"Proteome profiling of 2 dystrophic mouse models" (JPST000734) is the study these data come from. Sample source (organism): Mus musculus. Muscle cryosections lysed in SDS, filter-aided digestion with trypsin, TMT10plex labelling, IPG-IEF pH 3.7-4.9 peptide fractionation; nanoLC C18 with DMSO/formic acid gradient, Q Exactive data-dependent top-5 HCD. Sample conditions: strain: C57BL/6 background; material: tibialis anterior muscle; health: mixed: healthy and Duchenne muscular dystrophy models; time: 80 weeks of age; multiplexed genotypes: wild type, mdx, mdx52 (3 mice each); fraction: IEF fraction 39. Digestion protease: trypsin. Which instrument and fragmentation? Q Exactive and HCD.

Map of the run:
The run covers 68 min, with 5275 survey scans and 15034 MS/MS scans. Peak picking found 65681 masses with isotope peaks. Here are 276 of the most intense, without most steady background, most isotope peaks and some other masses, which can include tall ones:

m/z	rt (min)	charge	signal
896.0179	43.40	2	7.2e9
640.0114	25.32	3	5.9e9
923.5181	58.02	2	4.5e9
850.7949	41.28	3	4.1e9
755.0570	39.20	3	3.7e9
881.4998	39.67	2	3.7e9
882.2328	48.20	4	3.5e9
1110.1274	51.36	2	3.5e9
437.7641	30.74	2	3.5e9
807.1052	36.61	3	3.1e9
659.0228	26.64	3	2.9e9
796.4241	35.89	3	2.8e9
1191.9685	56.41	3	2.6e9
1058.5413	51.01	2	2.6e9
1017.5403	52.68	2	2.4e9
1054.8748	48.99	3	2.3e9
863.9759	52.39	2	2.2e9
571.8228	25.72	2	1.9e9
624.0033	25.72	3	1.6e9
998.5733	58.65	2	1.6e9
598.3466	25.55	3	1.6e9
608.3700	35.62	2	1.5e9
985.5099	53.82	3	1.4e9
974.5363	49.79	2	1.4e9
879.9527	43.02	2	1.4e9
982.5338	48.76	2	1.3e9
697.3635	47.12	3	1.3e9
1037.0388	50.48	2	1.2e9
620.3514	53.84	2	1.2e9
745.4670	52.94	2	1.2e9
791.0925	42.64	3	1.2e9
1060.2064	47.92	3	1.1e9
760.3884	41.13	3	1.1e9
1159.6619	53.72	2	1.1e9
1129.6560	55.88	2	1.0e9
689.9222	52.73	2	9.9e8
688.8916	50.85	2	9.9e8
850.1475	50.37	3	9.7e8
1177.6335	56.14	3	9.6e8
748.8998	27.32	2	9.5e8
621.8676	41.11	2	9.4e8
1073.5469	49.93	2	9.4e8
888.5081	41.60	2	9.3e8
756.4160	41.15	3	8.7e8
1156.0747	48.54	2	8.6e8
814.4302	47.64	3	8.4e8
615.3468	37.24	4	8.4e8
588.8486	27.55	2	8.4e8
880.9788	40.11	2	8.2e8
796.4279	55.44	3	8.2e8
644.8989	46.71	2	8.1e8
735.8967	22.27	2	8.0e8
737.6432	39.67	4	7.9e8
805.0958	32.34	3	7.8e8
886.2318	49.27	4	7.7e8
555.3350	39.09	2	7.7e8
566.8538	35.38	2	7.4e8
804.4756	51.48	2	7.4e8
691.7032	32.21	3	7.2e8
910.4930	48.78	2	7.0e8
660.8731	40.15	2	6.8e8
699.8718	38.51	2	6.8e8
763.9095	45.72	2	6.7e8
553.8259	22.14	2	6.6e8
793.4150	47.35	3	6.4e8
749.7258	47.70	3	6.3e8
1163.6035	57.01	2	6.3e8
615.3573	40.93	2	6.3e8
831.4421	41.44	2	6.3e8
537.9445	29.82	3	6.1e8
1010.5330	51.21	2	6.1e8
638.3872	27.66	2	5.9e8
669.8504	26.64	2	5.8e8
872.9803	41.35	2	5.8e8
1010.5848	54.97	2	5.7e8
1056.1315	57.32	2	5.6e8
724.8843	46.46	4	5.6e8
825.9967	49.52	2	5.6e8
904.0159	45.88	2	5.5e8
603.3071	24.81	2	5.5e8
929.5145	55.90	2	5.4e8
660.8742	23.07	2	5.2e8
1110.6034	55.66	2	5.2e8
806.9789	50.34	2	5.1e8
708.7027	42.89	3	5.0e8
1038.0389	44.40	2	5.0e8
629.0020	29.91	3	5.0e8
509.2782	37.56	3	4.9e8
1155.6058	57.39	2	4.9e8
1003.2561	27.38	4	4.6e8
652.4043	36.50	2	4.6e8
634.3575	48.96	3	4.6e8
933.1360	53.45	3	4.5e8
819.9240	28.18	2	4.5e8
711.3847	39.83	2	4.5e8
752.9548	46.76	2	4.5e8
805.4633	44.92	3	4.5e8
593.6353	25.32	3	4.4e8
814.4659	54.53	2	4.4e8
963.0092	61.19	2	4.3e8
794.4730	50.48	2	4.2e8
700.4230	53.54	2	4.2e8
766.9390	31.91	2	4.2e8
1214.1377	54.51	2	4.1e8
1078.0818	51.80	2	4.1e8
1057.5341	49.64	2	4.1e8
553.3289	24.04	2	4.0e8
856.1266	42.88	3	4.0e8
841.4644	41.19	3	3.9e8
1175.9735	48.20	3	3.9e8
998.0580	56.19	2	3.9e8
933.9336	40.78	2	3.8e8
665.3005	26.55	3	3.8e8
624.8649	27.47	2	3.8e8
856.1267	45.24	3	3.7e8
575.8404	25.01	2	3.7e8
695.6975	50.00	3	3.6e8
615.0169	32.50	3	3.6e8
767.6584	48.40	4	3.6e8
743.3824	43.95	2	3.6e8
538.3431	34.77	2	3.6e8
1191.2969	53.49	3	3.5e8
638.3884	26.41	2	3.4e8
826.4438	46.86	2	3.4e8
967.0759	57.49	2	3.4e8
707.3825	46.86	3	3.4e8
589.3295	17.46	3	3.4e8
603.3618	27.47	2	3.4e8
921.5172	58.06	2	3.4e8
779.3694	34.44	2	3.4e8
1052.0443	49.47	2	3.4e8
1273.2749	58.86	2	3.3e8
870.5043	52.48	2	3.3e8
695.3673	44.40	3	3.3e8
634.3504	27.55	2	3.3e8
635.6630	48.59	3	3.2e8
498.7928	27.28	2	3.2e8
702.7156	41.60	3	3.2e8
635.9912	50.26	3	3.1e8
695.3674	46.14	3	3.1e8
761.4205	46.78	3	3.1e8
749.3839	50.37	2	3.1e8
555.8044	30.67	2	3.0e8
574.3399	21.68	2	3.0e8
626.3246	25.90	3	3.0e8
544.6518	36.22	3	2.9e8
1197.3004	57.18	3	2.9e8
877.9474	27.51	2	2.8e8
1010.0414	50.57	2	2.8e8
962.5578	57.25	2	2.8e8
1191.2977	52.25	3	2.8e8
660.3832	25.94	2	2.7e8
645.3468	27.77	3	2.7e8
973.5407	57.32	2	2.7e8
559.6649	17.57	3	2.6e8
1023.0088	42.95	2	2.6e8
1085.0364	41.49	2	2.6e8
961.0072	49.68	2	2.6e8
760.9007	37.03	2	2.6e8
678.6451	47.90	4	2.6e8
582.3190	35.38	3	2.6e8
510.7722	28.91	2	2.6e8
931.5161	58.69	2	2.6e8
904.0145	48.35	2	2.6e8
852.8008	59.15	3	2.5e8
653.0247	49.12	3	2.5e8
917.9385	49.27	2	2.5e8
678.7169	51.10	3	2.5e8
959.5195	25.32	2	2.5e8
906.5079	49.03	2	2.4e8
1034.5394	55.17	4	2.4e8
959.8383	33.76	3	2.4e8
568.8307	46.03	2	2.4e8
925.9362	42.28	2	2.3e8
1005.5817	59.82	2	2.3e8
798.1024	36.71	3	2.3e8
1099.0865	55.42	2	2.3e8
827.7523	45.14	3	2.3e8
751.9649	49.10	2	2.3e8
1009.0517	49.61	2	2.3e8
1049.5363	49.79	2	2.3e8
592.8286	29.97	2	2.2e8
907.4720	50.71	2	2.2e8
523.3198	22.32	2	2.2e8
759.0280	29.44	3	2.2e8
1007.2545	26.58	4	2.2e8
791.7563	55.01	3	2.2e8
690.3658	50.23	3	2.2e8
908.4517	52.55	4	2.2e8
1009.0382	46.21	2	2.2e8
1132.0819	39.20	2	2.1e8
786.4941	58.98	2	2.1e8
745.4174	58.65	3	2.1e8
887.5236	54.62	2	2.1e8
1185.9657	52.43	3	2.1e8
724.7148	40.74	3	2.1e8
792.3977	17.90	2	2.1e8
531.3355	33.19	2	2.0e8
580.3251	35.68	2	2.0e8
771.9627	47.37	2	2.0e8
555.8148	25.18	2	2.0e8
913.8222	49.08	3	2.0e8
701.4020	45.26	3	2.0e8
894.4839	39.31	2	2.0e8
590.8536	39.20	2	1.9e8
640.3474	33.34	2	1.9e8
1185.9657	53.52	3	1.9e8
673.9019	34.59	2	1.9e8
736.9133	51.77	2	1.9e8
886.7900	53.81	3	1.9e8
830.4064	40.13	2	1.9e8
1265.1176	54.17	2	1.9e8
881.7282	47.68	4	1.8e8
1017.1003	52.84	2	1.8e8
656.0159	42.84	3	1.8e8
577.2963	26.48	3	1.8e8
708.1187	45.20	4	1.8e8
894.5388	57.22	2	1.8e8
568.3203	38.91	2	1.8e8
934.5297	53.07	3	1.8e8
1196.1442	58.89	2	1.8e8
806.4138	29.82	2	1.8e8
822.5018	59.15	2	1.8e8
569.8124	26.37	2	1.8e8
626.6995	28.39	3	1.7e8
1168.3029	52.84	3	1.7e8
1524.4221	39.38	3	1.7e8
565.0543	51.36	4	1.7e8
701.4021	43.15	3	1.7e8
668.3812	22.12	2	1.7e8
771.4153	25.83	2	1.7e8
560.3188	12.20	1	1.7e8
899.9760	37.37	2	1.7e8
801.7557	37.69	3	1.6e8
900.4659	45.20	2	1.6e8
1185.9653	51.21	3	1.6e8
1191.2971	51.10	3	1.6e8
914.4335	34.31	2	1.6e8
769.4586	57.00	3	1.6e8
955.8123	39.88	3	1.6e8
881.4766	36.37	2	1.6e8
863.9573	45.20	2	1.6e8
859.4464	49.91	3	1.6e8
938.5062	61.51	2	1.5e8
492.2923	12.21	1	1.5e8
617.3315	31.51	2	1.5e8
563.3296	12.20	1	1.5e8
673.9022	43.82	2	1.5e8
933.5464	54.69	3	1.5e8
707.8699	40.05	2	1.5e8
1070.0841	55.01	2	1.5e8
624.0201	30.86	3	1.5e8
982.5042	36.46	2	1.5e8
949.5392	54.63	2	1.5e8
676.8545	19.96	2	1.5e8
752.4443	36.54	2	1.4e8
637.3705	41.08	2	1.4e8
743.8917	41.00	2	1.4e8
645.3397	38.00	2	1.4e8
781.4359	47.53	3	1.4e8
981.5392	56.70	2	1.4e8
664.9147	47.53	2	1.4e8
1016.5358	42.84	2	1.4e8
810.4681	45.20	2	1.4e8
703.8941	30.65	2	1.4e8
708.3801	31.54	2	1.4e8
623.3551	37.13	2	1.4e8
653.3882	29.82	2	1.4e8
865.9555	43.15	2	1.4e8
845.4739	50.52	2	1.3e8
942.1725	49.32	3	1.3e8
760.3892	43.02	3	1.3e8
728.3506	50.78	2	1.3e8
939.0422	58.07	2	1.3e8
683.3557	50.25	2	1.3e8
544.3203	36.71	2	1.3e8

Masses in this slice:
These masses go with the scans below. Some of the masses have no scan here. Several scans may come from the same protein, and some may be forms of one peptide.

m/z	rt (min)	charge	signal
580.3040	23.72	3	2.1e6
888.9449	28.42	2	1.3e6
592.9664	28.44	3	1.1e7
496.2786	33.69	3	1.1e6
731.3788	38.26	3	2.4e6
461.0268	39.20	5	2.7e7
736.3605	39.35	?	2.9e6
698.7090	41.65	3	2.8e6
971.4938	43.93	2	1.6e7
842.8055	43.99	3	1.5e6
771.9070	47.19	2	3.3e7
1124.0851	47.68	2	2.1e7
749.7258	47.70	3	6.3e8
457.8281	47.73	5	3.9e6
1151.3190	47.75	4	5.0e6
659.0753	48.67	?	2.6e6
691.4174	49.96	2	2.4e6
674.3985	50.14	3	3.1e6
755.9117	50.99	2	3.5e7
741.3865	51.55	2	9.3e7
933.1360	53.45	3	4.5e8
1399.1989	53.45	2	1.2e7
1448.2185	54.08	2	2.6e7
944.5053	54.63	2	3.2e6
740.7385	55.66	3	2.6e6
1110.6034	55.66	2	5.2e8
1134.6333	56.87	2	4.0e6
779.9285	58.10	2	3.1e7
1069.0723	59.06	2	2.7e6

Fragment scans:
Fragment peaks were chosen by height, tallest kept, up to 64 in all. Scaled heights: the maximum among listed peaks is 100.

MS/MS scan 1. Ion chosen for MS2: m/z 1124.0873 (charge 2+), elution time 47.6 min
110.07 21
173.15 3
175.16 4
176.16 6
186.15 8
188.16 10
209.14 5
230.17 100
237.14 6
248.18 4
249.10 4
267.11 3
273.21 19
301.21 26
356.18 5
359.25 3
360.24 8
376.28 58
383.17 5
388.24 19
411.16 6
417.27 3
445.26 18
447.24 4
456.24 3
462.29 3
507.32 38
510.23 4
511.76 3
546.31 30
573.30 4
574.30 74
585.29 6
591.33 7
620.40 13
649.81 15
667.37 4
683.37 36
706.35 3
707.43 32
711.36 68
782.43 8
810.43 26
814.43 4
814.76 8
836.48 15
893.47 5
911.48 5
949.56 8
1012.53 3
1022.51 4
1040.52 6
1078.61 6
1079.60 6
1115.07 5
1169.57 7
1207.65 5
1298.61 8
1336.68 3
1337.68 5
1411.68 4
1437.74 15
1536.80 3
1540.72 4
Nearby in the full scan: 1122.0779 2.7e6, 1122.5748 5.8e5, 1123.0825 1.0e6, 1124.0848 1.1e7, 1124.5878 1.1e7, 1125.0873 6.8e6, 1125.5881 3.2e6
Top candidate: (+229.16)-ASGEHVTEEEIESLMK(+229.16)
Reliability: confident
Fragment annotation: 376.28 is y1, 507.32 is y2, 620.40 is y3, 707.43 is y4, 836.48 is y5, 949.56 is y6, 1078.61 is y7, 1207.65 is y8, 1336.68 is y9, 1437.74 is y10, 1536.80 is y11, 301.21 is b1, 388.24 is b2, 445.26 is b3, 574.30 is b4, 711.36 is b5, 810.43 is b6, 911.48 is b7, 1040.52 is b8, 1169.57 is b9, 585.29 is b9++, 1298.61 is b10, 649.81 is b10++, 1411.68 is b11, 706.35 is b11++, 359.25 is y1-NH3, 893.47 is b7-H2O, 1022.51 is b8-H2O, 511.76 is b8-H2O++, 273.21 is a1, 360.24 is a2, 417.27 is a3, 546.31 is a4, 683.37 is a5, 782.43 is a6, 1012.53 is a8, 1115.07 is parent-H2O++, 209.14 is int HV-CO, 237.14 is int HV, 249.10 is int EH-H2O, 267.11 is int EH, 411.16 is int SGEH, 110.07 is Imm-H, 230.17 is whole tag, 1079.60 is y7 isotope, 1337.68 is y9 isotope

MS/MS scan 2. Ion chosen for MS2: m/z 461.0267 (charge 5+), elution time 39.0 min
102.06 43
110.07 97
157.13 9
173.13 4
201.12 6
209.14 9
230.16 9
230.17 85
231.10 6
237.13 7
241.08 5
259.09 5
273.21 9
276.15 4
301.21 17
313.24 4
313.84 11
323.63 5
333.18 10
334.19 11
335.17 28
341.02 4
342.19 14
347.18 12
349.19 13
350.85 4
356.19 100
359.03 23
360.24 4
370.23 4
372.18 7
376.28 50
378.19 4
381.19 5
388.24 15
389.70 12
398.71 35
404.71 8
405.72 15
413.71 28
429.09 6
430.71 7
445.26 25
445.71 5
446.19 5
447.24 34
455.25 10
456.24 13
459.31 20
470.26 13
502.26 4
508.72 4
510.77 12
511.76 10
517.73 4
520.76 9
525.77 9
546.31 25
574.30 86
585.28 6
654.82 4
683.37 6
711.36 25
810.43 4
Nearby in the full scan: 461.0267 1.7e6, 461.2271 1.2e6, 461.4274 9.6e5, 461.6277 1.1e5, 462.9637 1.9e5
Relative to scan 1, the neutral mass is about 53.94 Da heavier. Recurring here: scan 1's b1, b2, b3, b4, b5, b6, b9++ and y1.
Top candidate: (+229.16)-ASGEHVTEEEIESLM(+15.99)K(+229.16), carrying a calcium ion in place of two protons (+37.947 Da) at an undetermined site
Reliability: probable
Fragment annotation: 376.28 is y1, 445.71 is y5++, 502.26 is y6++, 301.21 is b1, 388.24 is b2, 445.26 is b3, 574.30 is b4, 711.36 is b5, 356.19 is b5++, 810.43 is b6, 405.72 is b6++, 456.24 is b7++, 520.76 is b8++, 585.28 is b9++, 459.31 is y2-CH4SO, 413.71 is y5-CH4SO++, 470.26 is y6-CH4SO++, 370.23 is b2-H2O, 347.18 is b5-H2O++, 447.24 is b7-H2O++, 511.76 is b8-H2O++, 273.21 is a1, 360.24 is a2, 546.31 is a4, 683.37 is a5, 173.13 is int VT-CO, 201.12 is int VT, 209.14 is int HV-CO, 231.10 is int TE, 237.13 is int HV, 241.08 is int EE-H2O, 259.09 is int EE, 102.06 is Imm-E, 110.07 is Imm-H, 230.17 is whole tag

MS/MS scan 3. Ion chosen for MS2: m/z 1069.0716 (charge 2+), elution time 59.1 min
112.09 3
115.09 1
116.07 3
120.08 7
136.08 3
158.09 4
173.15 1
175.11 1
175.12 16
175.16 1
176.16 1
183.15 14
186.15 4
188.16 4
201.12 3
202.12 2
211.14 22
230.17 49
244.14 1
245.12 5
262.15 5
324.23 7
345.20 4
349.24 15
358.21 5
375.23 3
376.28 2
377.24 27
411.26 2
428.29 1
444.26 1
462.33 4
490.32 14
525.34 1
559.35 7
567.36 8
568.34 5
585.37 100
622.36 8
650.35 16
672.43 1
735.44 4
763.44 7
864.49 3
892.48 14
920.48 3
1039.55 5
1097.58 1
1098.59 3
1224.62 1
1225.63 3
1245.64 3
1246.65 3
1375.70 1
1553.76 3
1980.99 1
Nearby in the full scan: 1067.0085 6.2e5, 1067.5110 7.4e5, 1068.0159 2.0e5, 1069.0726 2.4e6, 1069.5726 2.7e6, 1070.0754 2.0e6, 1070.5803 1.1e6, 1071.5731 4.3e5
Top candidate: (+229.16)-FLC(+57.02)LEFGQVNDPLISR
Reliability: confident
Fragment annotation: 175.12 is y1, 262.15 is y2, 375.23 is y3, 585.37 is y5, 1098.59 is y10, 377.24 is b1, 490.32 is b2, 650.35 is b3, 763.44 is b4, 892.48 is b5, 1039.55 is b6, 1224.62 is b8, 158.09 is y1-NH3, 244.14 is y2-H2O, 245.12 is y2-NH3, 358.21 is y3-NH3, 567.36 is y5-H2O, 568.34 is y5-NH3, 349.24 is a1, 462.33 is a2, 622.36 is a3, 735.44 is a4, 864.49 is a5, 183.15 is int PL-CO, 201.12 is int IS, 211.14 is int PL, 324.23 is int PLI, 411.26 is int PLIS, 112.09 is Imm-R-NH3, 120.08 is Imm-F, 230.17 is whole tag

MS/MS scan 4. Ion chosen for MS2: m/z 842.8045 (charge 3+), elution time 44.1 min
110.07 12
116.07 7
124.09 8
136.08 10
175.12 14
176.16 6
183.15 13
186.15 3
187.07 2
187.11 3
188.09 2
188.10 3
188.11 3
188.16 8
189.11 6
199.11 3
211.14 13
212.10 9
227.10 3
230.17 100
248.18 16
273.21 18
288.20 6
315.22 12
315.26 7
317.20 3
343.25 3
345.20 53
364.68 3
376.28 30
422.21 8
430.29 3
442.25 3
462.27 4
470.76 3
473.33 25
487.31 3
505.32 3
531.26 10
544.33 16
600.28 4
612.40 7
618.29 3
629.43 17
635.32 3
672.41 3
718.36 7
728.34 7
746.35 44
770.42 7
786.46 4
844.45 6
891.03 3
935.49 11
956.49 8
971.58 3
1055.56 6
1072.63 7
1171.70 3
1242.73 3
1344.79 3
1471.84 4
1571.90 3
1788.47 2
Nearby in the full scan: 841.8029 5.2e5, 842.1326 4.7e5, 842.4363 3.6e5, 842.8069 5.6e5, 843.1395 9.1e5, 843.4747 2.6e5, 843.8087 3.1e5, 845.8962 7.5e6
Top candidate: (+229.16)-N(+0.98)GESQPLVQTAVTNIDRPK(+229.16)
Reliability: confident
Fragment annotation: 376.28 is y1, 473.33 is y2, 629.43 is y3, 315.22 is y3++, 971.58 is y6, 1072.63 is y7, 1171.70 is y8, 1242.73 is y9, 1471.84 is y11, 891.03 is y14++, 345.20 is b1, 531.26 is b3, 618.29 is b4, 746.35 is b5, 956.49 is b7, 1055.56 is b8, 612.40 is y3-NH3, 600.28 is b4-H2O, 728.34 is b5-H2O, 317.20 is a1, 718.36 is a5, 183.15 is int PL-CO, 187.07 is int GE, 211.14 is int PL, 230.17 is whole tag

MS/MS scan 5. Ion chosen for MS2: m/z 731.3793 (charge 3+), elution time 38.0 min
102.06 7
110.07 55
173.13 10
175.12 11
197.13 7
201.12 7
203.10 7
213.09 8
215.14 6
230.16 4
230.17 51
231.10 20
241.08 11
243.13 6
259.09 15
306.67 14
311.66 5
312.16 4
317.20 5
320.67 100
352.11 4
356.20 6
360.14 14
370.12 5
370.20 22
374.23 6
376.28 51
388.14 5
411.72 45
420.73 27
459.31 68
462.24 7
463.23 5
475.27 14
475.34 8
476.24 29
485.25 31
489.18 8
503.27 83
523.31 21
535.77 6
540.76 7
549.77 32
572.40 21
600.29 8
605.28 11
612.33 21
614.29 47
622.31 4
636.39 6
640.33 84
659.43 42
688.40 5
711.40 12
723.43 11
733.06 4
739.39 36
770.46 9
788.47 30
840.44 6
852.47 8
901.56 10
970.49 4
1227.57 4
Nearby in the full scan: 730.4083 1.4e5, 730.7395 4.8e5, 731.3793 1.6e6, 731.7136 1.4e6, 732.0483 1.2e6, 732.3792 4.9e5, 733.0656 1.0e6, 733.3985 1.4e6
Top candidate: (+229.16)-SGEHVTEEEIESLM(+15.99)K(+229.16)
Reliability: confident
Fragment annotation: 376.28 is y1, 523.31 is y2, 636.39 is y3, 723.43 is y4, 852.47 is y5, 317.20 is b1, 374.23 is b2, 503.27 is b3, 640.33 is b4, 320.67 is b4++, 739.39 is b5, 370.20 is b5++, 840.44 is b6, 420.73 is b6++, 485.25 is b7++, 549.77 is b8++, 1227.57 is b9, 614.29 is b9++, 459.31 is y2-CH4SO, 572.40 is y3-CH4SO, 659.43 is y4-CH4SO, 788.47 is y5-CH4SO, 901.56 is y6-CH4SO, 622.31 is b4-H2O, 311.66 is b4-H2O++, 411.72 is b6-H2O++, 476.24 is b7-H2O++, 540.76 is b8-H2O++, 605.28 is b9-H2O++, 475.27 is a3, 612.33 is a4, 711.40 is a5, 173.13 is int VT-CO, 201.12 is int VT, 203.10 is int TE-CO, 213.09 is int TE-H2O, 215.14 is int EI-CO, 231.10 is int TE, 241.08 is int EE-H2O, 243.13 is int EI, 259.09 is int EE, 360.14 is int TEE, 370.12 is int EEE-H2O, 388.14 is int EEE, 489.18 is int TEEE, 102.06 is Imm-E, 110.07 is Imm-H, 230.17 is whole tag

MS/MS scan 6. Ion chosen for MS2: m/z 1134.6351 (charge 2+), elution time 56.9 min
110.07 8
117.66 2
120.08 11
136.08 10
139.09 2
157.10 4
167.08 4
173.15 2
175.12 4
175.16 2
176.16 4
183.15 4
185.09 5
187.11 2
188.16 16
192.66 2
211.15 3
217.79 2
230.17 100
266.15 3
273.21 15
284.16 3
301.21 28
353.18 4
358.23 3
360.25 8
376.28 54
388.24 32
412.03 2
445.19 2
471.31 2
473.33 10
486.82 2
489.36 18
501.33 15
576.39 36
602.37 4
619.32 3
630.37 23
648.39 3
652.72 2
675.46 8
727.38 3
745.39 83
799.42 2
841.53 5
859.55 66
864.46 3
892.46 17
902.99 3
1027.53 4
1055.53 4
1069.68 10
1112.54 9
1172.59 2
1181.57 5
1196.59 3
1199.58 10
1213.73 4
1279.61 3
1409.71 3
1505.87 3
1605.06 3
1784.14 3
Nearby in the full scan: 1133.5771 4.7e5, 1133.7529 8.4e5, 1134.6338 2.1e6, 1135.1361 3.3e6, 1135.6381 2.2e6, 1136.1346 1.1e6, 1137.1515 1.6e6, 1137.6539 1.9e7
Top candidate: (+229.16)-ASLEDFYGSPIPSVSLK(+229.16)
Reliability: confident
Fragment annotation: 376.28 is y1, 489.36 is y2, 576.39 is y3, 675.46 is y4, 859.55 is y6, 1069.68 is y8, 1213.73 is y10, 301.21 is b1, 388.24 is b2, 501.33 is b3, 630.37 is b4, 745.39 is b5, 892.46 is b6, 1055.53 is b7, 1112.54 is b8, 1199.58 is b9, 1409.71 is b11, 841.53 is y6-H2O, 1505.87 is y12-H2O, 727.38 is b5-H2O, 1181.57 is b9-H2O, 273.21 is a1, 360.25 is a2, 473.33 is a3, 602.37 is a4, 864.46 is a6, 1027.53 is a7, 157.10 is int SP-CO, 167.08 is int SP-H2O, 183.15 is int PI-CO, 185.09 is int SP, 187.11 is int SV, 211.15 is int PI, 266.15 is int PSV-H2O, 284.16 is int PSV, 445.19 is int SLED, 120.08 is Imm-F, 136.08 is Imm-Y, 230.17 is whole tag

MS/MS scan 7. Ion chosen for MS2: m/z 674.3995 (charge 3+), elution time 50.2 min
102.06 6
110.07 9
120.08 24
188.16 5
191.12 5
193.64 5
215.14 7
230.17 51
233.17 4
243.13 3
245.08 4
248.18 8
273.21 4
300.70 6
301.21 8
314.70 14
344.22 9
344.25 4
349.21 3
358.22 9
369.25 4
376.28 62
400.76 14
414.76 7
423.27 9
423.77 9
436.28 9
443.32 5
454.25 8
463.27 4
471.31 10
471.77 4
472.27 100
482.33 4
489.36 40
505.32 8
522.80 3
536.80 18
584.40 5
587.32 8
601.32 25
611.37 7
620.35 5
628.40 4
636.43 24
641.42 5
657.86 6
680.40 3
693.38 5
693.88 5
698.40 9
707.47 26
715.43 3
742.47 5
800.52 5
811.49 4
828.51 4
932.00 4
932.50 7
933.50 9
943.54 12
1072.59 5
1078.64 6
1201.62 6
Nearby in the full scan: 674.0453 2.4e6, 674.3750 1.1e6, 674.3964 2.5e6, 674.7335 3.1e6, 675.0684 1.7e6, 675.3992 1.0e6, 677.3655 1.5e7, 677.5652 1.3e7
Top candidate: (+229.16)-RIESLN(+0.98)EEIAFLK(+229.16)
Reliability: probable
Fragment annotation: 376.28 is y1, 489.36 is y2, 636.43 is y3, 707.47 is y4, 1078.64 is y7, 193.64 is b1++, 628.40 is b3, 314.70 is b3++, 715.43 is b4, 358.22 is b4++, 828.51 is b5, 414.76 is b5++, 943.54 is b6, 472.27 is b6++, 1072.59 is b7, 536.80 is b7++, 1201.62 is b8, 601.32 is b8++, 657.86 is b9++, 693.38 is b10++, 482.33 is b2-NH3, 611.37 is b3-NH3, 698.40 is b4-NH3, 349.21 is b4-H2O++, 811.49 is b5-NH3, 463.27 is b6-H2O++, 800.52 is a5, 215.14 is int IE-CO, 243.13 is int IE, 245.08 is int N(+0.98)E, 102.06 is Imm-E, 120.08 is Imm-F, 230.17 is whole tag, 693.88 is b10++ isotope

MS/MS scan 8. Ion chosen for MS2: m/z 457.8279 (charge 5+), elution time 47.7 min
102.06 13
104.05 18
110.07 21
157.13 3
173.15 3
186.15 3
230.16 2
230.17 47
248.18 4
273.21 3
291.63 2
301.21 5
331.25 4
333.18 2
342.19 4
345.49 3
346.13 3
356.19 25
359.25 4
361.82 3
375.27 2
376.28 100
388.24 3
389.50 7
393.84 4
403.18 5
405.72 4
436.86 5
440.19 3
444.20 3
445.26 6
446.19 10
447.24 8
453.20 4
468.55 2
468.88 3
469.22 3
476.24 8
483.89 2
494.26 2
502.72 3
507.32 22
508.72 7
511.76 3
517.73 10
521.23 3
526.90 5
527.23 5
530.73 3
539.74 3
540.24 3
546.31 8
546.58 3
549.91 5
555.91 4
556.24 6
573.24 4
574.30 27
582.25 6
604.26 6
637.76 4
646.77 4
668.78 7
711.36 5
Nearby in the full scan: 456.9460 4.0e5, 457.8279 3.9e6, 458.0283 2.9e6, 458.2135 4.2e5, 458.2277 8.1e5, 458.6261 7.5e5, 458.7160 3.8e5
Compared with scan 2, the neutral mass is about 15.99 Da lighter. The peaks in common include scan 2's b1, b2, b3, b4, b5, b5++, b6++ and y1.
Top candidate: (+229.16)-ASGEHVTEEEIESLMK(+229.16) with a calcium ion in place of two protons (+37.947 Da) (unlocalised)
Reliability: probable
Fragment annotation: 376.28 is y1, 507.32 is y2, 301.21 is b1, 388.24 is b2, 445.26 is b3, 574.30 is b4, 711.36 is b5, 356.19 is b5++, 405.72 is b6++, 539.74 is b8++, 604.26 is b9++, 668.78 is b10++, 359.25 is y1-NH3, 447.24 is b7-H2O++, 530.73 is b8-H2O++, 273.21 is a1, 546.31 is a4, 102.06 is Imm-E, 104.05 is Imm-M, 110.07 is Imm-H, 230.17 is whole tag, 540.24 is b8++ isotope

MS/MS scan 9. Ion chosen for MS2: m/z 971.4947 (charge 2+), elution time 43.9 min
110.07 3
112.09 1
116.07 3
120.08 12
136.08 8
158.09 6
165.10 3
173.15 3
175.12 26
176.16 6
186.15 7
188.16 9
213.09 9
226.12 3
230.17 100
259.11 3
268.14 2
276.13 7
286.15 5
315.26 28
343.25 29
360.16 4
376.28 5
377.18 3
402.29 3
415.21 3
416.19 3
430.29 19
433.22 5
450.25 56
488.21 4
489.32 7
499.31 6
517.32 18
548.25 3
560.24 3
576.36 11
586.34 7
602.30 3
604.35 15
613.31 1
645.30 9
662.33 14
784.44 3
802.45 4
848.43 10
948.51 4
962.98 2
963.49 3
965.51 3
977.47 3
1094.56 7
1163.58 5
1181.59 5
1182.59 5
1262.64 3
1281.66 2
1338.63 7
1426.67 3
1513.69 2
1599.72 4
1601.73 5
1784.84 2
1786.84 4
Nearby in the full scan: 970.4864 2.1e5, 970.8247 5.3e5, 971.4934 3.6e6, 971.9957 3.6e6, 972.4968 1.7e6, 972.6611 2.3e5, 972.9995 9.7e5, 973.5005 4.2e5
Top candidate: (+229.16)-ISSSPTYESVPDFQR
Reliability: confident
Fragment annotation: 175.12 is y1, 450.25 is y3, 662.33 is y5, 848.43 is y7, 977.47 is y8, 1338.63 is y11, 1599.72 is y14, 343.25 is b1, 430.29 is b2, 517.32 is b3, 604.35 is b4, 802.45 is b6, 965.51 is b7, 1094.56 is b8, 1181.59 is b9, 158.09 is y1-NH3, 286.15 is y2-NH3, 433.22 is y3-NH3, 548.25 is y4-NH3, 645.30 is y5-NH3, 499.31 is b3-H2O, 586.34 is b4-H2O, 784.44 is b6-H2O, 1163.58 is b9-H2O, 1262.64 is b10-H2O, 315.26 is a1, 402.29 is a2, 489.32 is a3, 576.36 is a4, 962.98 is parent-NH3++, 213.09 is int PD, 276.13 is int FQ, 360.16 is int PDF, 488.21 is int PDFQ, 112.09 is Imm-R-NH3, 120.08 is Imm-F, 136.08 is Imm-Y, 230.17 is whole tag, 1182.59 is b9 isotope

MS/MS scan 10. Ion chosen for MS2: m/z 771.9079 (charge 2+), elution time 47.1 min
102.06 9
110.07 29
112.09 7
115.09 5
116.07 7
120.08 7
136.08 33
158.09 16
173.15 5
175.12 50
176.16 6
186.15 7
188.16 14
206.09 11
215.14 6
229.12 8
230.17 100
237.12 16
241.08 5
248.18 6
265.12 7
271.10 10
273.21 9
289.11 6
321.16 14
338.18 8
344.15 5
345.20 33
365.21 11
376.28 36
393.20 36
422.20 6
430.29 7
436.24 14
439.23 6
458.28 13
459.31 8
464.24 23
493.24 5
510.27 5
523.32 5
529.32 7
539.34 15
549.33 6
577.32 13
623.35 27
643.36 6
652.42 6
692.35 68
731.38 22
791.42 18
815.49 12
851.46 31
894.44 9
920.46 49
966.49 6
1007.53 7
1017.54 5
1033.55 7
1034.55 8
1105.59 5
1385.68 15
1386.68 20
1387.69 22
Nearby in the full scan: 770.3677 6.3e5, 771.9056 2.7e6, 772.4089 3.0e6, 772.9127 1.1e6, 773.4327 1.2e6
Top candidate: (+229.16)-M(+31.99)ALDVEIATYR
Reliability: probable
Fragment annotation: 175.12 is y1, 338.18 is y2, 439.23 is y3, 510.27 is y4, 623.35 is y5, 851.46 is y7, 966.49 is y8, 393.20 is b1, 464.24 is b2, 577.32 is b3, 692.35 is b4, 791.42 is b5, 920.46 is b6, 1033.55 is b7, 158.09 is y1-NH3, 321.16 is y2-NH3, 422.20 is y3-NH3, 493.24 is y4-NH3, 365.21 is a1, 436.24 is a2, 549.33 is a3, 229.12 is int LD, 237.12 is int TY-CO, 265.12 is int TY, 344.15 is int DVE, 102.06 is Imm-E, 112.09 is Imm-R-NH3, 136.08 is Imm-Y, 230.17 is whole tag, 1034.55 is b7 isotope

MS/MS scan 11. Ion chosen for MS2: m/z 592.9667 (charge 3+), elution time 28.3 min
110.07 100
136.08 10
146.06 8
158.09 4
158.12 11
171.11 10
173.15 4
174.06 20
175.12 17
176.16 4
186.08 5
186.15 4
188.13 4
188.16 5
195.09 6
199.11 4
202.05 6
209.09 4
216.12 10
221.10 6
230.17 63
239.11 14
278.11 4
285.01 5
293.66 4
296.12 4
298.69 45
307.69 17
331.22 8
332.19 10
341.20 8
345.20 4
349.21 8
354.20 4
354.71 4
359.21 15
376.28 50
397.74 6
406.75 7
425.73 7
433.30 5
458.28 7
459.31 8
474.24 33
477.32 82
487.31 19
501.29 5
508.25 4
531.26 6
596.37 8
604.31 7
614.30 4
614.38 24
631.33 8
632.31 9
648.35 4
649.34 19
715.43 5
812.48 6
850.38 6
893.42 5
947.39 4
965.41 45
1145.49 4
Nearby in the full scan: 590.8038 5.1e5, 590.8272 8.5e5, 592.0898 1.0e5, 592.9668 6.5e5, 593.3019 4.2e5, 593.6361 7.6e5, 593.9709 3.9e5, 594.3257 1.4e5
Top candidate: (+229.16)-EDGTW(+31.99)DPTHTK(+229.16)
Reliability: probable
Fragment annotation: 376.28 is y1, 477.32 is y2, 614.38 is y3, 307.69 is y3++, 715.43 is y4, 812.48 is y5, 406.75 is y5++, 359.21 is b1, 474.24 is b2, 531.26 is b3, 632.31 is b4, 850.38 is b5, 965.41 is b6, 459.31 is y2-H2O, 596.37 is y3-H2O, 298.69 is y3-H2O++, 349.21 is y4-H2O++, 397.74 is y5-H2O++, 614.30 is b4-H2O, 947.39 is b6-H2O, 1145.49 is b8-H2O, 331.22 is a1, 604.31 is a4, 171.11 is int PT-CO, 199.11 is int PT, 221.10 is int TH-H2O, 239.11 is int TH, 110.07 is Imm-H, 230.17 is whole tag

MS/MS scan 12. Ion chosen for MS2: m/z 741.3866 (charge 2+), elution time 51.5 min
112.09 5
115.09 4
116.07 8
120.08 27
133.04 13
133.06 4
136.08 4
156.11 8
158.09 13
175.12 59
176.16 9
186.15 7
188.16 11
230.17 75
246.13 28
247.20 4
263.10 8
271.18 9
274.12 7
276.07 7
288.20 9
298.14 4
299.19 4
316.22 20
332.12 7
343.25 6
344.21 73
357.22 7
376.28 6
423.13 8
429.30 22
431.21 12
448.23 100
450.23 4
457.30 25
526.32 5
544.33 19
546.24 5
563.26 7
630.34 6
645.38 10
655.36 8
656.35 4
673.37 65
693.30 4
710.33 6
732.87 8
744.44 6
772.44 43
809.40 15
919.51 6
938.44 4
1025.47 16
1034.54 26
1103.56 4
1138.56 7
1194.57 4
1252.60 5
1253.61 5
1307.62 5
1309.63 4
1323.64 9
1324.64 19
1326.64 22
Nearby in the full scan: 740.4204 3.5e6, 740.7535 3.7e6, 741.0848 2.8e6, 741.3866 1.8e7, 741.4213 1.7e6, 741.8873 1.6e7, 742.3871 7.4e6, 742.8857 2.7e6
Top candidate: (+229.16)-NLSEVFDC(+57.02)IR
Reliability: confident
Fragment annotation: 175.12 is y1, 288.20 is y2, 448.23 is y3, 563.26 is y4, 710.33 is y5, 809.40 is y6, 938.44 is y7, 1025.47 is y8, 1138.56 is y9, 344.21 is b1, 457.30 is b2, 544.33 is b3, 673.37 is b4, 772.44 is b5, 919.51 is b6, 1034.54 is b7, 1194.57 is b8, 158.09 is y1-NH3, 271.18 is y2-NH3, 431.21 is y3-NH3, 546.24 is y4-NH3, 693.30 is y5-NH3, 526.32 is b3-H2O, 655.36 is b4-H2O, 656.35 is b4-NH3, 316.22 is a1, 429.30 is a2, 645.38 is a4, 744.44 is a5, 732.87 is parent-NH3++, 246.13 is int C(+57.02)I-CO, 263.10 is int FD, 274.12 is int C(+57.02)I, 276.07 is int DC(+57.02), 423.13 is int FDC(+57.02), 112.09 is Imm-R-NH3, 120.08 is Imm-F, 133.04 is Imm-C(cam), 230.17 is whole tag

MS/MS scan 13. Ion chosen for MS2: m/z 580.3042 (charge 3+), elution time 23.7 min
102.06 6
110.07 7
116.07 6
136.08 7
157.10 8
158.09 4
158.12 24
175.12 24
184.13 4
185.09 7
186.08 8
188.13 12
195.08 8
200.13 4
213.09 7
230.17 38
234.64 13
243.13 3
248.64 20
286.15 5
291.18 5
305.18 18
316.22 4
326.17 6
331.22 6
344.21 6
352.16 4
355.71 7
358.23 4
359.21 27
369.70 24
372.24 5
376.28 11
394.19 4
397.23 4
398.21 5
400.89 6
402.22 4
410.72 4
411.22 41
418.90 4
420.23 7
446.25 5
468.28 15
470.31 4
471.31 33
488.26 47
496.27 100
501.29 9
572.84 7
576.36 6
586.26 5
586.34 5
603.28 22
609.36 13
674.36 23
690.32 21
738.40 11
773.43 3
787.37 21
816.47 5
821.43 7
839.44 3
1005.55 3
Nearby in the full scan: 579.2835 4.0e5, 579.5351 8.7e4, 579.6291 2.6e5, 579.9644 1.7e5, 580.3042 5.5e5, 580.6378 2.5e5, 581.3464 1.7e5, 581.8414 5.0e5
Top candidate: (+229.16)-EHLETLPSN(+0.98)GQQR
Reliability: confident
Fragment annotation: 175.12 is y1, 488.26 is y4, 603.28 is y5, 690.32 is y6, 787.37 is y7, 394.19 is y7++, 359.21 is b1, 496.27 is b2, 248.64 is b2++, 609.36 is b3, 305.18 is b3++, 738.40 is b4, 369.70 is b4++, 839.44 is b5, 420.23 is b5++, 158.09 is y1-NH3, 286.15 is y2-NH3, 586.26 is y5-NH3, 821.43 is b5-H2O, 411.22 is b5-H2O++, 331.22 is a1, 468.28 is a2, 157.10 is int PS-CO, 185.09 is int PS, 243.13 is int LE, 102.06 is Imm-E, 110.07 is Imm-H, 230.17 is whole tag

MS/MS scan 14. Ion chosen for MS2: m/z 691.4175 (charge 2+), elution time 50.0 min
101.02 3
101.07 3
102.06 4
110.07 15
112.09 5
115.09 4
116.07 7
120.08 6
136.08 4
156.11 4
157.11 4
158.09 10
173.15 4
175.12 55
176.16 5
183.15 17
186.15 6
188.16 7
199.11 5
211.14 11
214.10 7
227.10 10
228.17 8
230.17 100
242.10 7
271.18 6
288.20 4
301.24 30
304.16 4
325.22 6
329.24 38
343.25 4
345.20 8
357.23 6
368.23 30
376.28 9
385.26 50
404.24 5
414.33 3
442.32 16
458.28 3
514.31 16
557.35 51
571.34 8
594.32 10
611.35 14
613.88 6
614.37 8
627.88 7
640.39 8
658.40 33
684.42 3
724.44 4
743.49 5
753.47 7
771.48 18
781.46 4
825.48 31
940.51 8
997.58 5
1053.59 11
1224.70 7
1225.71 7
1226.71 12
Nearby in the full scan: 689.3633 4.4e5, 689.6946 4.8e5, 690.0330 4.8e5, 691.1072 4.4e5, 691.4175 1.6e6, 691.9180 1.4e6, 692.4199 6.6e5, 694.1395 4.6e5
Top candidate: (+229.16)-VIDTIPEPLR
Reliability: confident
Fragment annotation: 175.12 is y1, 288.20 is y2, 385.26 is y3, 611.35 is y5, 724.44 is y6, 825.48 is y7, 940.51 is y8, 1053.59 is y9, 329.24 is b1, 442.32 is b2, 557.35 is b3, 658.40 is b4, 771.48 is b5, 997.58 is b7, 157.11 is y1-H2O, 158.09 is y1-NH3, 271.18 is y2-NH3, 368.23 is y3-NH3, 594.32 is y5-NH3, 640.39 is b4-H2O, 753.47 is b5-H2O, 301.24 is a1, 414.33 is a2, 743.49 is a5, 183.15 is int IP-CO, 199.11 is int PE-CO, 211.14 is int IP, 227.10 is int PE, 102.06 is Imm-E, 112.09 is Imm-R-NH3, 230.17 is whole tag

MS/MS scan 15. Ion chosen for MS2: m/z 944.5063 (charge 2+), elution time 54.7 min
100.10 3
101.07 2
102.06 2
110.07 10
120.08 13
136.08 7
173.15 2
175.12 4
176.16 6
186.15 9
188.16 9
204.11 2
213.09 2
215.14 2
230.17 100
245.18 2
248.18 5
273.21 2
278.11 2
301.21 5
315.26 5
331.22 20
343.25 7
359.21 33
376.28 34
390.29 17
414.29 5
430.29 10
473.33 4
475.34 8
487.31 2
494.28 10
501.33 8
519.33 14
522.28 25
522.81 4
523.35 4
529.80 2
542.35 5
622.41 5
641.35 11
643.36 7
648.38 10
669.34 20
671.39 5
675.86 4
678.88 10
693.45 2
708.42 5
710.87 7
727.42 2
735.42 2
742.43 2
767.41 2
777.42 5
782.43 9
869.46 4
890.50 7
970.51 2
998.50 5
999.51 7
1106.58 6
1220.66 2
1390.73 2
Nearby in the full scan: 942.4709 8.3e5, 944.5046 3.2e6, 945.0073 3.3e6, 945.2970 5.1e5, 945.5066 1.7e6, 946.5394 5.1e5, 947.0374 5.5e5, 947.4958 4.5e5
Top candidate: (+229.16)-EYFLSEIEEE(+14.02)K(+229.16)
Reliability: probable
Fragment annotation: 376.28 is y1, 519.33 is y2, 648.38 is y3, 777.42 is y4, 890.50 is y5, 1106.58 is y7, 359.21 is b1, 522.28 is b2, 669.34 is b3, 782.43 is b4, 869.46 is b5, 998.50 is b6, 501.33 is y2-H2O, 331.22 is a1, 494.28 is a2, 641.35 is a3, 970.51 is a6, 102.06 is Imm-E, 120.08 is Imm-F, 136.08 is Imm-Y, 230.17 is whole tag

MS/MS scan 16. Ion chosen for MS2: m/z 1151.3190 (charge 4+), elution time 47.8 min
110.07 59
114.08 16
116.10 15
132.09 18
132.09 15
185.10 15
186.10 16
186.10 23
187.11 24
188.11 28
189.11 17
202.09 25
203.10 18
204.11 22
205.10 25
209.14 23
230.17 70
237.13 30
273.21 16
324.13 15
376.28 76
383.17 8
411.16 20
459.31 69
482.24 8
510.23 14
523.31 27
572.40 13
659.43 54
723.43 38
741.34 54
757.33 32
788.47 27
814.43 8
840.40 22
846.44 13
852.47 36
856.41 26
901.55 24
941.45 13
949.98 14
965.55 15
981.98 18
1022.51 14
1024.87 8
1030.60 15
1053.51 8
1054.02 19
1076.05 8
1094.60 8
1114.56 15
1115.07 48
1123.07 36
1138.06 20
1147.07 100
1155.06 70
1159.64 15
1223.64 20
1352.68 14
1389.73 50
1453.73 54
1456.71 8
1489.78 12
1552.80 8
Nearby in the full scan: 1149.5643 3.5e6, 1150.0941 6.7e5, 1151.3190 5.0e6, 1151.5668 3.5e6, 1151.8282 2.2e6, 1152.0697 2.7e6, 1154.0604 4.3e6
Top candidate: (+229.16)-IFDRNADGYIDAEELAEIFRASGEHVTEEEIESLM(+15.99)K(+229.16) at M+1
Reliability: possible
Competing matches: (+229.16)-IFDRN(+0.98)ADGYIDAEELAEIFRASGEHVTEEEIESLM(+15.99)K(+229.16) (unlikely)
The extra dalton could be deamidation or an isotope peak.
Fragment annotation (first sequence): 376.28 is y1, 523.31 is y2, 723.43 is y4, 852.47 is y5, 965.55 is y6, 1094.60 is y7, 1223.64 is y8, 1352.68 is y9, 1453.73 is y10, 1552.80 is y11, 981.98 is y15++, 1456.71 is b24++, 459.31 is y2-CH4SO, 572.40 is y3-CH4SO, 659.43 is y4-CH4SO, 788.47 is y5-CH4SO, 901.55 is y6-CH4SO, 1030.60 is y7-CH4SO, 1159.64 is y8-CH4SO, 1389.73 is y10-CH4SO, 949.98 is y15-CH4SO++, 324.13 is int GEH, 411.16 is int SGEH, 110.07 is Imm-H, 230.17 is whole tag

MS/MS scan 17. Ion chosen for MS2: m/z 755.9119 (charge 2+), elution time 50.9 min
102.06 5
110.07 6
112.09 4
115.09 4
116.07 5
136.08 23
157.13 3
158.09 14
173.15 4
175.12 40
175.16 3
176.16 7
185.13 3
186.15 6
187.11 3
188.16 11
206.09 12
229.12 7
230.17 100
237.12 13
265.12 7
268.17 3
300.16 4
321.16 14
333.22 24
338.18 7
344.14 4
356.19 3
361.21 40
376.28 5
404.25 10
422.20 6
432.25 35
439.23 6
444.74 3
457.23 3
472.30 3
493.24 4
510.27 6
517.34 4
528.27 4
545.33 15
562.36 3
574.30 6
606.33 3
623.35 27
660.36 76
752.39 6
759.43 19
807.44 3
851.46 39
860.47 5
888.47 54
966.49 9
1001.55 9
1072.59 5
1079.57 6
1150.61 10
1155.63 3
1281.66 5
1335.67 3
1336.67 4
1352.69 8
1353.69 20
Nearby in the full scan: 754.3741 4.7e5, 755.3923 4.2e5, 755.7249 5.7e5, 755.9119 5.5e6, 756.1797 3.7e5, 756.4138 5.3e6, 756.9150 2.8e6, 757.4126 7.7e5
Compared with scan 10, the neutral mass is about 31.99 Da lighter. Recurring here: that scan's y1, y2, y3, y4, y5, y7 and y8. Moved by the same mass: that scan's b1 to 361.21, b2 to 432.25, b3 to 545.33, b4 to 660.36, b5 to 759.43.
Top candidate: (+229.16)-MALDVEIATYR
Reliability: confident
Fragment annotation: 175.12 is y1, 338.18 is y2, 439.23 is y3, 510.27 is y4, 623.35 is y5, 752.39 is y6, 851.46 is y7, 966.49 is y8, 1079.57 is y9, 1150.61 is y10, 361.21 is b1, 432.25 is b2, 545.33 is b3, 660.36 is b4, 759.43 is b5, 888.47 is b6, 1001.55 is b7, 1072.59 is b8, 158.09 is y1-NH3, 321.16 is y2-NH3, 422.20 is y3-NH3, 493.24 is y4-NH3, 606.33 is y5-NH3, 1155.63 is b9-H2O, 333.22 is a1, 404.25 is a2, 517.34 is a3, 860.47 is a6, 157.13 is int AL-CO, 185.13 is int AL, 229.12 is int LD, 237.12 is int TY-CO, 265.12 is int TY, 300.16 is int ALD, 344.14 is int DVE, 457.23 is int LDVE, 102.06 is Imm-E, 112.09 is Imm-R-NH3, 136.08 is Imm-Y, 230.17 is whole tag

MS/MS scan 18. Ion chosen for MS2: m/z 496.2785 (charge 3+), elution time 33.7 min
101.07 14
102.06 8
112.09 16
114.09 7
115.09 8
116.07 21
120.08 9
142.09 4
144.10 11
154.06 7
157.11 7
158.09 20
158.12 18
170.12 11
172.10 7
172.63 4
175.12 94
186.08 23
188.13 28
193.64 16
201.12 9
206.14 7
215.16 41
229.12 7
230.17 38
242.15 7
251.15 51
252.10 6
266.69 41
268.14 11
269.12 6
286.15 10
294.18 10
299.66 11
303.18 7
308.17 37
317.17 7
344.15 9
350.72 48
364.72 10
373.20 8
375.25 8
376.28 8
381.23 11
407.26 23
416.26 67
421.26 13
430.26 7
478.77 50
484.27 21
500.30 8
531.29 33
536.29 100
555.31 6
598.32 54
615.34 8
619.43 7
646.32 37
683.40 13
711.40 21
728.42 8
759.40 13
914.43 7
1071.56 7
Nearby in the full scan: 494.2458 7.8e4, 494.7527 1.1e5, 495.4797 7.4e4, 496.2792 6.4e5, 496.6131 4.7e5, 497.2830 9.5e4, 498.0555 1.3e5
Top candidate: (+229.16)-RDNLIDDLQR
Reliability: confident
Fragment annotation: 175.12 is y1, 303.18 is y2, 416.26 is y3, 531.29 is y4, 646.32 is y5, 759.40 is y6, 193.64 is b1++, 251.15 is b2++, 615.34 is b3, 308.17 is b3++, 728.42 is b4, 364.72 is b4++, 421.26 is b5++, 478.77 is b6++, 1071.56 is b7, 536.29 is b7++, 157.11 is y1-H2O, 158.09 is y1-NH3, 286.15 is y2-NH3, 484.27 is b2-NH3, 242.15 is b2-H2O++, 598.32 is b3-NH3, 299.66 is b3-NH3++, 711.40 is b4-NH3, 201.12 is int ID-CO, 229.12 is int ID, 344.15 is int IDD, 101.07 is Imm-Q, 112.09 is Imm-R-NH3, 230.17 is whole tag

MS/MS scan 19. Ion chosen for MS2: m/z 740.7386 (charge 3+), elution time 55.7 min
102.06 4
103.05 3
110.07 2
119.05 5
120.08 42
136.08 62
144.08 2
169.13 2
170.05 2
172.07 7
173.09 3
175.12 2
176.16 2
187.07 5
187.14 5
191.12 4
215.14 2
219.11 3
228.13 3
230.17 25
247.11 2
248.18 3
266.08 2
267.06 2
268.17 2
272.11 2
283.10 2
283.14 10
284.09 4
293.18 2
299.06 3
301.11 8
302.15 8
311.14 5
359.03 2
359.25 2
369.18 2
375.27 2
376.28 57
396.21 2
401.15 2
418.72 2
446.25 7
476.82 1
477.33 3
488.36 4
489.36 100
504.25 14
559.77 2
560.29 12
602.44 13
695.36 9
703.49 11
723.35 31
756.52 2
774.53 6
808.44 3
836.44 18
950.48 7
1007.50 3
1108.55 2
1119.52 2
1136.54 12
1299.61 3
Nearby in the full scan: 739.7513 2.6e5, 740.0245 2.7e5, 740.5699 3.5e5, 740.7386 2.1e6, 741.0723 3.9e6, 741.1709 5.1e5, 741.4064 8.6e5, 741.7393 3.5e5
Top candidate: (+229.16)-TDNYINGEYFATIIK(+229.16)
Reliability: confident
Fragment annotation: 376.28 is y1, 489.36 is y2, 602.44 is y3, 703.49 is y4, 774.53 is y5, 446.25 is b2, 560.29 is b3, 723.35 is b4, 836.44 is b5, 950.48 is b6, 1007.50 is b7, 1136.54 is b8, 1299.61 is b9, 359.25 is y1-NH3, 756.52 is y5-H2O, 1119.52 is b8-NH3, 695.36 is a4, 808.44 is a5, 1108.55 is a8, 144.08 is int NG-CO, 172.07 is int NG, 173.09 is int AT, 187.07 is int GE, 187.14 is int TI-CO, 191.12 is int FA-CO, 215.14 is int TI, 219.11 is int FA, 228.13 is int IN, 283.10 is int NGE-H2O, 283.14 is int YF-CO, 301.11 is int NGE, 311.14 is int YF, 102.06 is Imm-E, 120.08 is Imm-F, 136.08 is Imm-Y, 230.17 is whole tag

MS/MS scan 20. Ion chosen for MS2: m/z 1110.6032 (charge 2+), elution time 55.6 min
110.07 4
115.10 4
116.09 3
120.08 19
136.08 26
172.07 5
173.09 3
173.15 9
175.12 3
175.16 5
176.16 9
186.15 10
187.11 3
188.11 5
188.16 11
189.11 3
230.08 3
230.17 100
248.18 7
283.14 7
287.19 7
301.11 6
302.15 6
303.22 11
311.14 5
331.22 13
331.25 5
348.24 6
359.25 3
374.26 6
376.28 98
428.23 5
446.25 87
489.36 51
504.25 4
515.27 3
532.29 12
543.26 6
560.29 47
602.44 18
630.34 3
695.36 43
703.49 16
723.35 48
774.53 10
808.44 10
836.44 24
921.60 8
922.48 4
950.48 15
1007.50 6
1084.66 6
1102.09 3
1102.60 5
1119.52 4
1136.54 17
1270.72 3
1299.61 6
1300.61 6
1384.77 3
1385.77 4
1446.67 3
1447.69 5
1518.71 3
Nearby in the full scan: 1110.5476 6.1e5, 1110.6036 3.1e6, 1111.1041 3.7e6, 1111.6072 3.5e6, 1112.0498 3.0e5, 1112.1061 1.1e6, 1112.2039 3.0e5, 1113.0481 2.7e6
Same neutral mass as scan 19, in a different charge state and at about the same time. Recurring here: that scan's b7, b8, b9, y1, y2, y3, y4 and y5.
Top candidate: (+229.16)-TDNYINGEYFATIIK(+229.16)
Reliability: confident
Fragment annotation: 376.28 is y1, 489.36 is y2, 602.44 is y3, 703.49 is y4, 774.53 is y5, 921.60 is y6, 1084.66 is y7, 1270.72 is y9, 1384.77 is y10, 331.22 is b1, 446.25 is b2, 560.29 is b3, 723.35 is b4, 836.44 is b5, 950.48 is b6, 1007.50 is b7, 1136.54 is b8, 1299.61 is b9, 1446.67 is b10, 359.25 is y1-NH3, 428.23 is b2-H2O, 543.26 is b3-NH3, 1119.52 is b8-NH3, 303.22 is a1, 532.29 is a3, 695.36 is a4, 808.44 is a5, 922.48 is a6, 1102.09 is parent-NH3++, 172.07 is int NG, 173.09 is int AT, 230.08 is int DN, 283.14 is int YF-CO, 301.11 is int NGE, 311.14 is int YF, 120.08 is Imm-F, 136.08 is Imm-Y, 230.17 is whole tag, 1102.60 is parent-NH3++ isotope, 1300.61 is b9 isotope, 1385.77 is y10 isotope

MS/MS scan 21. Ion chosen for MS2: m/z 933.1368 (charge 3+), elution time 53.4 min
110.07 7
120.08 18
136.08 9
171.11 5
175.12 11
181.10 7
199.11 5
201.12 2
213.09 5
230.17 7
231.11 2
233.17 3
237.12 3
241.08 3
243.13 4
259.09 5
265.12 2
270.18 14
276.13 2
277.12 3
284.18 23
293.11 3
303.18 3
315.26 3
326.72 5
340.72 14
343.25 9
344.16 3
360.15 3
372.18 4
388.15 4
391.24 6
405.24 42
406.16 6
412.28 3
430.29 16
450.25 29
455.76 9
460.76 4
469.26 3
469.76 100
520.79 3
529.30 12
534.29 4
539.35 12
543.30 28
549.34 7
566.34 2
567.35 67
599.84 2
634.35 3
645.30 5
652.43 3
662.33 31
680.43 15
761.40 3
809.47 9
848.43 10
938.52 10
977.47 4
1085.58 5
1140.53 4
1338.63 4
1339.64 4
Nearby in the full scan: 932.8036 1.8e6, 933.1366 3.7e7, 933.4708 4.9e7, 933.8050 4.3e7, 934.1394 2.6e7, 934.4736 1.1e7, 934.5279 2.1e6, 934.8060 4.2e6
Relative to scan 9, this peptide measures about 855.41 Da heavier. Recurring here: scan 9's b1, b2, y1, y3, y5, y7, y8 and y11.
Top candidate: (+229.16)-LSHIEEFISSSPTYESVPDFQR
Reliability: confident
Fragment annotation: 175.12 is y1, 303.18 is y2, 450.25 is y3, 662.33 is y5, 761.40 is y6, 848.43 is y7, 977.47 is y8, 1140.53 is y9, 1338.63 is y11, 343.25 is b1, 430.29 is b2, 567.35 is b3, 284.18 is b3++, 680.43 is b4, 340.72 is b4++, 809.47 is b5, 405.24 is b5++, 938.52 is b6, 469.76 is b6++, 1085.58 is b7, 543.30 is b7++, 599.84 is b8++, 645.30 is y5-NH3, 412.28 is b2-H2O, 549.34 is b3-H2O, 460.76 is b6-H2O++, 534.29 is b7-H2O++, 634.35 is b9-H2O++, 315.26 is a1, 539.35 is a3, 652.43 is a4, 171.11 is int PT-CO, 181.10 is int PT-H2O, 199.11 is int PT, 201.12 is int IS, 213.09 is int PD, 237.12 is int TY-CO, 241.08 is int EE-H2O, 243.13 is int IE, 259.09 is int EE, 265.12 is int TY, 276.13 is int FQ, 277.12 is int EF, 293.11 is int YE, 360.15 is int PDF, 372.18 is int IEE, 388.15 is int EEF-H2O, 406.16 is int EEF, 110.07 is Imm-H, 120.08 is Imm-F, 136.08 is Imm-Y, 230.17 is whole tag, 1339.64 is y11 isotope

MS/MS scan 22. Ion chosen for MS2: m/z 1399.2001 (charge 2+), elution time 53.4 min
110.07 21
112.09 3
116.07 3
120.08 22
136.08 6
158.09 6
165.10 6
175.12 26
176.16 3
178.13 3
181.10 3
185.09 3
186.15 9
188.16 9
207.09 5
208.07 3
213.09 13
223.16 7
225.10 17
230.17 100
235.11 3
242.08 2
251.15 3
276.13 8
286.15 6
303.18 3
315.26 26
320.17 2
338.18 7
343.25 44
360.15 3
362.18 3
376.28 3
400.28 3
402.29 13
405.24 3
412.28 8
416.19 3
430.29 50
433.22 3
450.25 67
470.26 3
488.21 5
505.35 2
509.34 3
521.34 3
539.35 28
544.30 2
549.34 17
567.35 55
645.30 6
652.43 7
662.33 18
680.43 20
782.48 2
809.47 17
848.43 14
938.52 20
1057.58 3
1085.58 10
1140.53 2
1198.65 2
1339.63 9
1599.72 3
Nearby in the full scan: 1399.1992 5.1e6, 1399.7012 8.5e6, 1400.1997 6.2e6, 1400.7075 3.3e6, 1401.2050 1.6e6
Same neutral mass as scan 21, at another charge and at about the same time. The peaks in common include that scan's b6, b7, y1, y2, y3, y5, y7 and y9.
Top candidate: (+229.16)-LSHIEEFISSSPTYESVPDFQR
Reliability: confident
Fragment annotation: 175.12 is y1, 303.18 is y2, 450.25 is y3, 662.33 is y5, 848.43 is y7, 1140.53 is y9, 1599.72 is y14, 343.25 is b1, 430.29 is b2, 567.35 is b3, 680.43 is b4, 809.47 is b5, 938.52 is b6, 1085.58 is b7, 158.09 is y1-NH3, 286.15 is y2-NH3, 433.22 is y3-NH3, 645.30 is y5-NH3, 412.28 is b2-H2O, 549.34 is b3-H2O, 315.26 is a1, 402.29 is a2, 539.35 is a3, 652.43 is a4, 185.09 is int SP, 207.09 is int SH-H2O, 213.09 is int PD, 223.16 is int HI-CO, 225.10 is int SH, 251.15 is int HI, 276.13 is int FQ, 320.17 is int SHI-H2O, 338.18 is int SHI, 360.15 is int PDF, 488.21 is int PDFQ, 110.07 is Imm-H, 112.09 is Imm-R-NH3, 120.08 is Imm-F, 136.08 is Imm-Y, 230.17 is whole tag

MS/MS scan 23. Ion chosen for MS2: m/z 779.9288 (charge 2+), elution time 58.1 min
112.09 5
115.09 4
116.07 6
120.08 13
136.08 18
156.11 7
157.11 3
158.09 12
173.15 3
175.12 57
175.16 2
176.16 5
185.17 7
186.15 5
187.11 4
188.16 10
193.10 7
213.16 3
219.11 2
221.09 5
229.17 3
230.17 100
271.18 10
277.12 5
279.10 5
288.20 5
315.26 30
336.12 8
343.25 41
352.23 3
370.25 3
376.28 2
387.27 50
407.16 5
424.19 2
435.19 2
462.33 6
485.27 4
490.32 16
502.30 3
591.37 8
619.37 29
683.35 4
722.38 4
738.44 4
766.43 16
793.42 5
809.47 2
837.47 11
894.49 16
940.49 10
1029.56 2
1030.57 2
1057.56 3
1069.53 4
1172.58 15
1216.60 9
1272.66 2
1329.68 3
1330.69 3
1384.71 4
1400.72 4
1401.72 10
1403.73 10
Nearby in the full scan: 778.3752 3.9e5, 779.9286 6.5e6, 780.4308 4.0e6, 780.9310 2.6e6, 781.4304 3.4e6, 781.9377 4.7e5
Top candidate: (+229.16)-LFEFAGYDVLR
Reliability: confident
Fragment annotation: 175.12 is y1, 288.20 is y2, 387.27 is y3, 502.30 is y4, 722.38 is y6, 793.42 is y7, 940.49 is y8, 1069.53 is y9, 1216.60 is y10, 343.25 is b1, 490.32 is b2, 619.37 is b3, 766.43 is b4, 837.47 is b5, 894.49 is b6, 1057.56 is b7, 1172.58 is b8, 157.11 is y1-H2O, 158.09 is y1-NH3, 271.18 is y2-NH3, 370.25 is y3-NH3, 485.27 is y4-NH3, 315.26 is a1, 462.33 is a2, 591.37 is a3, 738.44 is a4, 809.47 is a5, 1029.56 is a7, 185.17 is int VL-CO, 193.10 is int GY-CO, 213.16 is int VL, 219.11 is int FA, 221.09 is int GY, 277.12 is int FE, 279.10 is int YD, 336.12 is int GYD, 407.16 is int AGYD, 424.19 is int FEF, 435.19 is int GYDV, 112.09 is Imm-R-NH3, 120.08 is Imm-F, 136.08 is Imm-Y, 230.17 is whole tag, 1030.57 is a7 isotope

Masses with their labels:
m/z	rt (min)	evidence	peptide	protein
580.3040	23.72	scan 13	(+229.16)-EHLETLPSN(+0.98)GQQR	Tacc2
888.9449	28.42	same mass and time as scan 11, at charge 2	(+229.16)-EDGTW(+31.99)DPTHTK(+229.16)	Tacc2
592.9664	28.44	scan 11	(+229.16)-EDGTW(+31.99)DPTHTK(+229.16)	Tacc2
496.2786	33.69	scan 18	(+229.16)-RDNLIDDLQR	Des
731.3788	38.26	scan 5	(+229.16)-SGEHVTEEEIESLM(+15.99)K(+229.16)	Tnnc2
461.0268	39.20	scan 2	(+229.16)-ASGEHVTEEEIESLM(+15.99)K(+229.16) + a calcium ion in place of two protons (+37.947 Da) (site open)	Tnnc2
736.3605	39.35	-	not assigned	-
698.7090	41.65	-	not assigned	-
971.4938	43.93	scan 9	(+229.16)-ISSSPTYESVPDFQR	Ampd1
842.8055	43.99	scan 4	(+229.16)-N(+0.98)GESQPLVQTAVTNIDRPK(+229.16)	Fn1
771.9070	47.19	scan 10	(+229.16)-M(+31.99)ALDVEIATYR	Des
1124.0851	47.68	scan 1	(+229.16)-ASGEHVTEEEIESLMK(+229.16)	Tnnc2
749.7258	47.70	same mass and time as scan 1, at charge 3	(+229.16)-ASGEHVTEEEIESLMK(+229.16)	Tnnc2
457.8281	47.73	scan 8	(+229.16)-ASGEHVTEEEIESLMK(+229.16) + a calcium ion in place of two protons (+37.947 Da) (site open)	Tnnc2
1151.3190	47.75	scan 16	(+229.16)-IFDRNADGYIDAEELAEIFRASGEHVTEEEIESLM(+15.99)K(+229.16) at M+1 (uncertain)	Tnnc2
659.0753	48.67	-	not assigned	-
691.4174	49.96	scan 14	(+229.16)-VIDTIPEPLR	Lonp1
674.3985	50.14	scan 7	(+229.16)-RIESLN(+0.98)EEIAFLK(+229.16)	Des
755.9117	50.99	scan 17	(+229.16)-MALDVEIATYR	Des
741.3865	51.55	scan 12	(+229.16)-NLSEVFDC(+57.02)IR	Klhl41
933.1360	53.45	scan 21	(+229.16)-LSHIEEFISSSPTYESVPDFQR	Ampd1
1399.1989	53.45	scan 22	(+229.16)-LSHIEEFISSSPTYESVPDFQR	Ampd1
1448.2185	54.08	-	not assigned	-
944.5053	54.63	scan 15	(+229.16)-EYFLSEIEEE(+14.02)K(+229.16)	Klhl41
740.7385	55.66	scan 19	(+229.16)-TDNYINGEYFATIIK(+229.16)	Ampd1
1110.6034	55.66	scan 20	(+229.16)-TDNYINGEYFATIIK(+229.16)	Ampd1
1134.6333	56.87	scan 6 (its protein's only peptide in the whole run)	(+229.16)-ASLEDFYGSPIPSVSLK(+229.16)	Adgre5 (rests on one peptide)
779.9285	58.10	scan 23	(+229.16)-LFEFAGYDVLR	Rars1
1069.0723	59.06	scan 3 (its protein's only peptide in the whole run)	(+229.16)-FLC(+57.02)LEFGQVNDPLISR	Coq5 (rests on one peptide)

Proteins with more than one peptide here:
- Scans 1, 2, 5, 8 and 16: 3 peptides of Troponin C, skeletal muscle (Tnnc2, P20801). These scans cover residues 102-137 of its 160 residues.
- Scans 7, 10, 17 and 18: 3 peptides of Desmin (Des, P31001). These scans cover residues 179-188, 227-239 and 395-405 of its 469 residues.
- Scans 9, 19, 20, 21 and 22: 3 peptides of AMP deaminase 1 (Ampd1, Q3V1D3). These scans cover residues 94-115 and 392-406 of its 745 residues.
- Scans 11 and 13: 2 peptides of Transforming, acidic coiled-coil containing protein 2 (Tacc2, E9Q8T1). These scans cover residues 1528-1551 of its 2879 residues.
- Scans 12 and 15: 2 peptides of Kelch-like protein 41 (Klhl41, A2AUC9). These scans cover residues 60-70 and 214-223 of its 606 residues.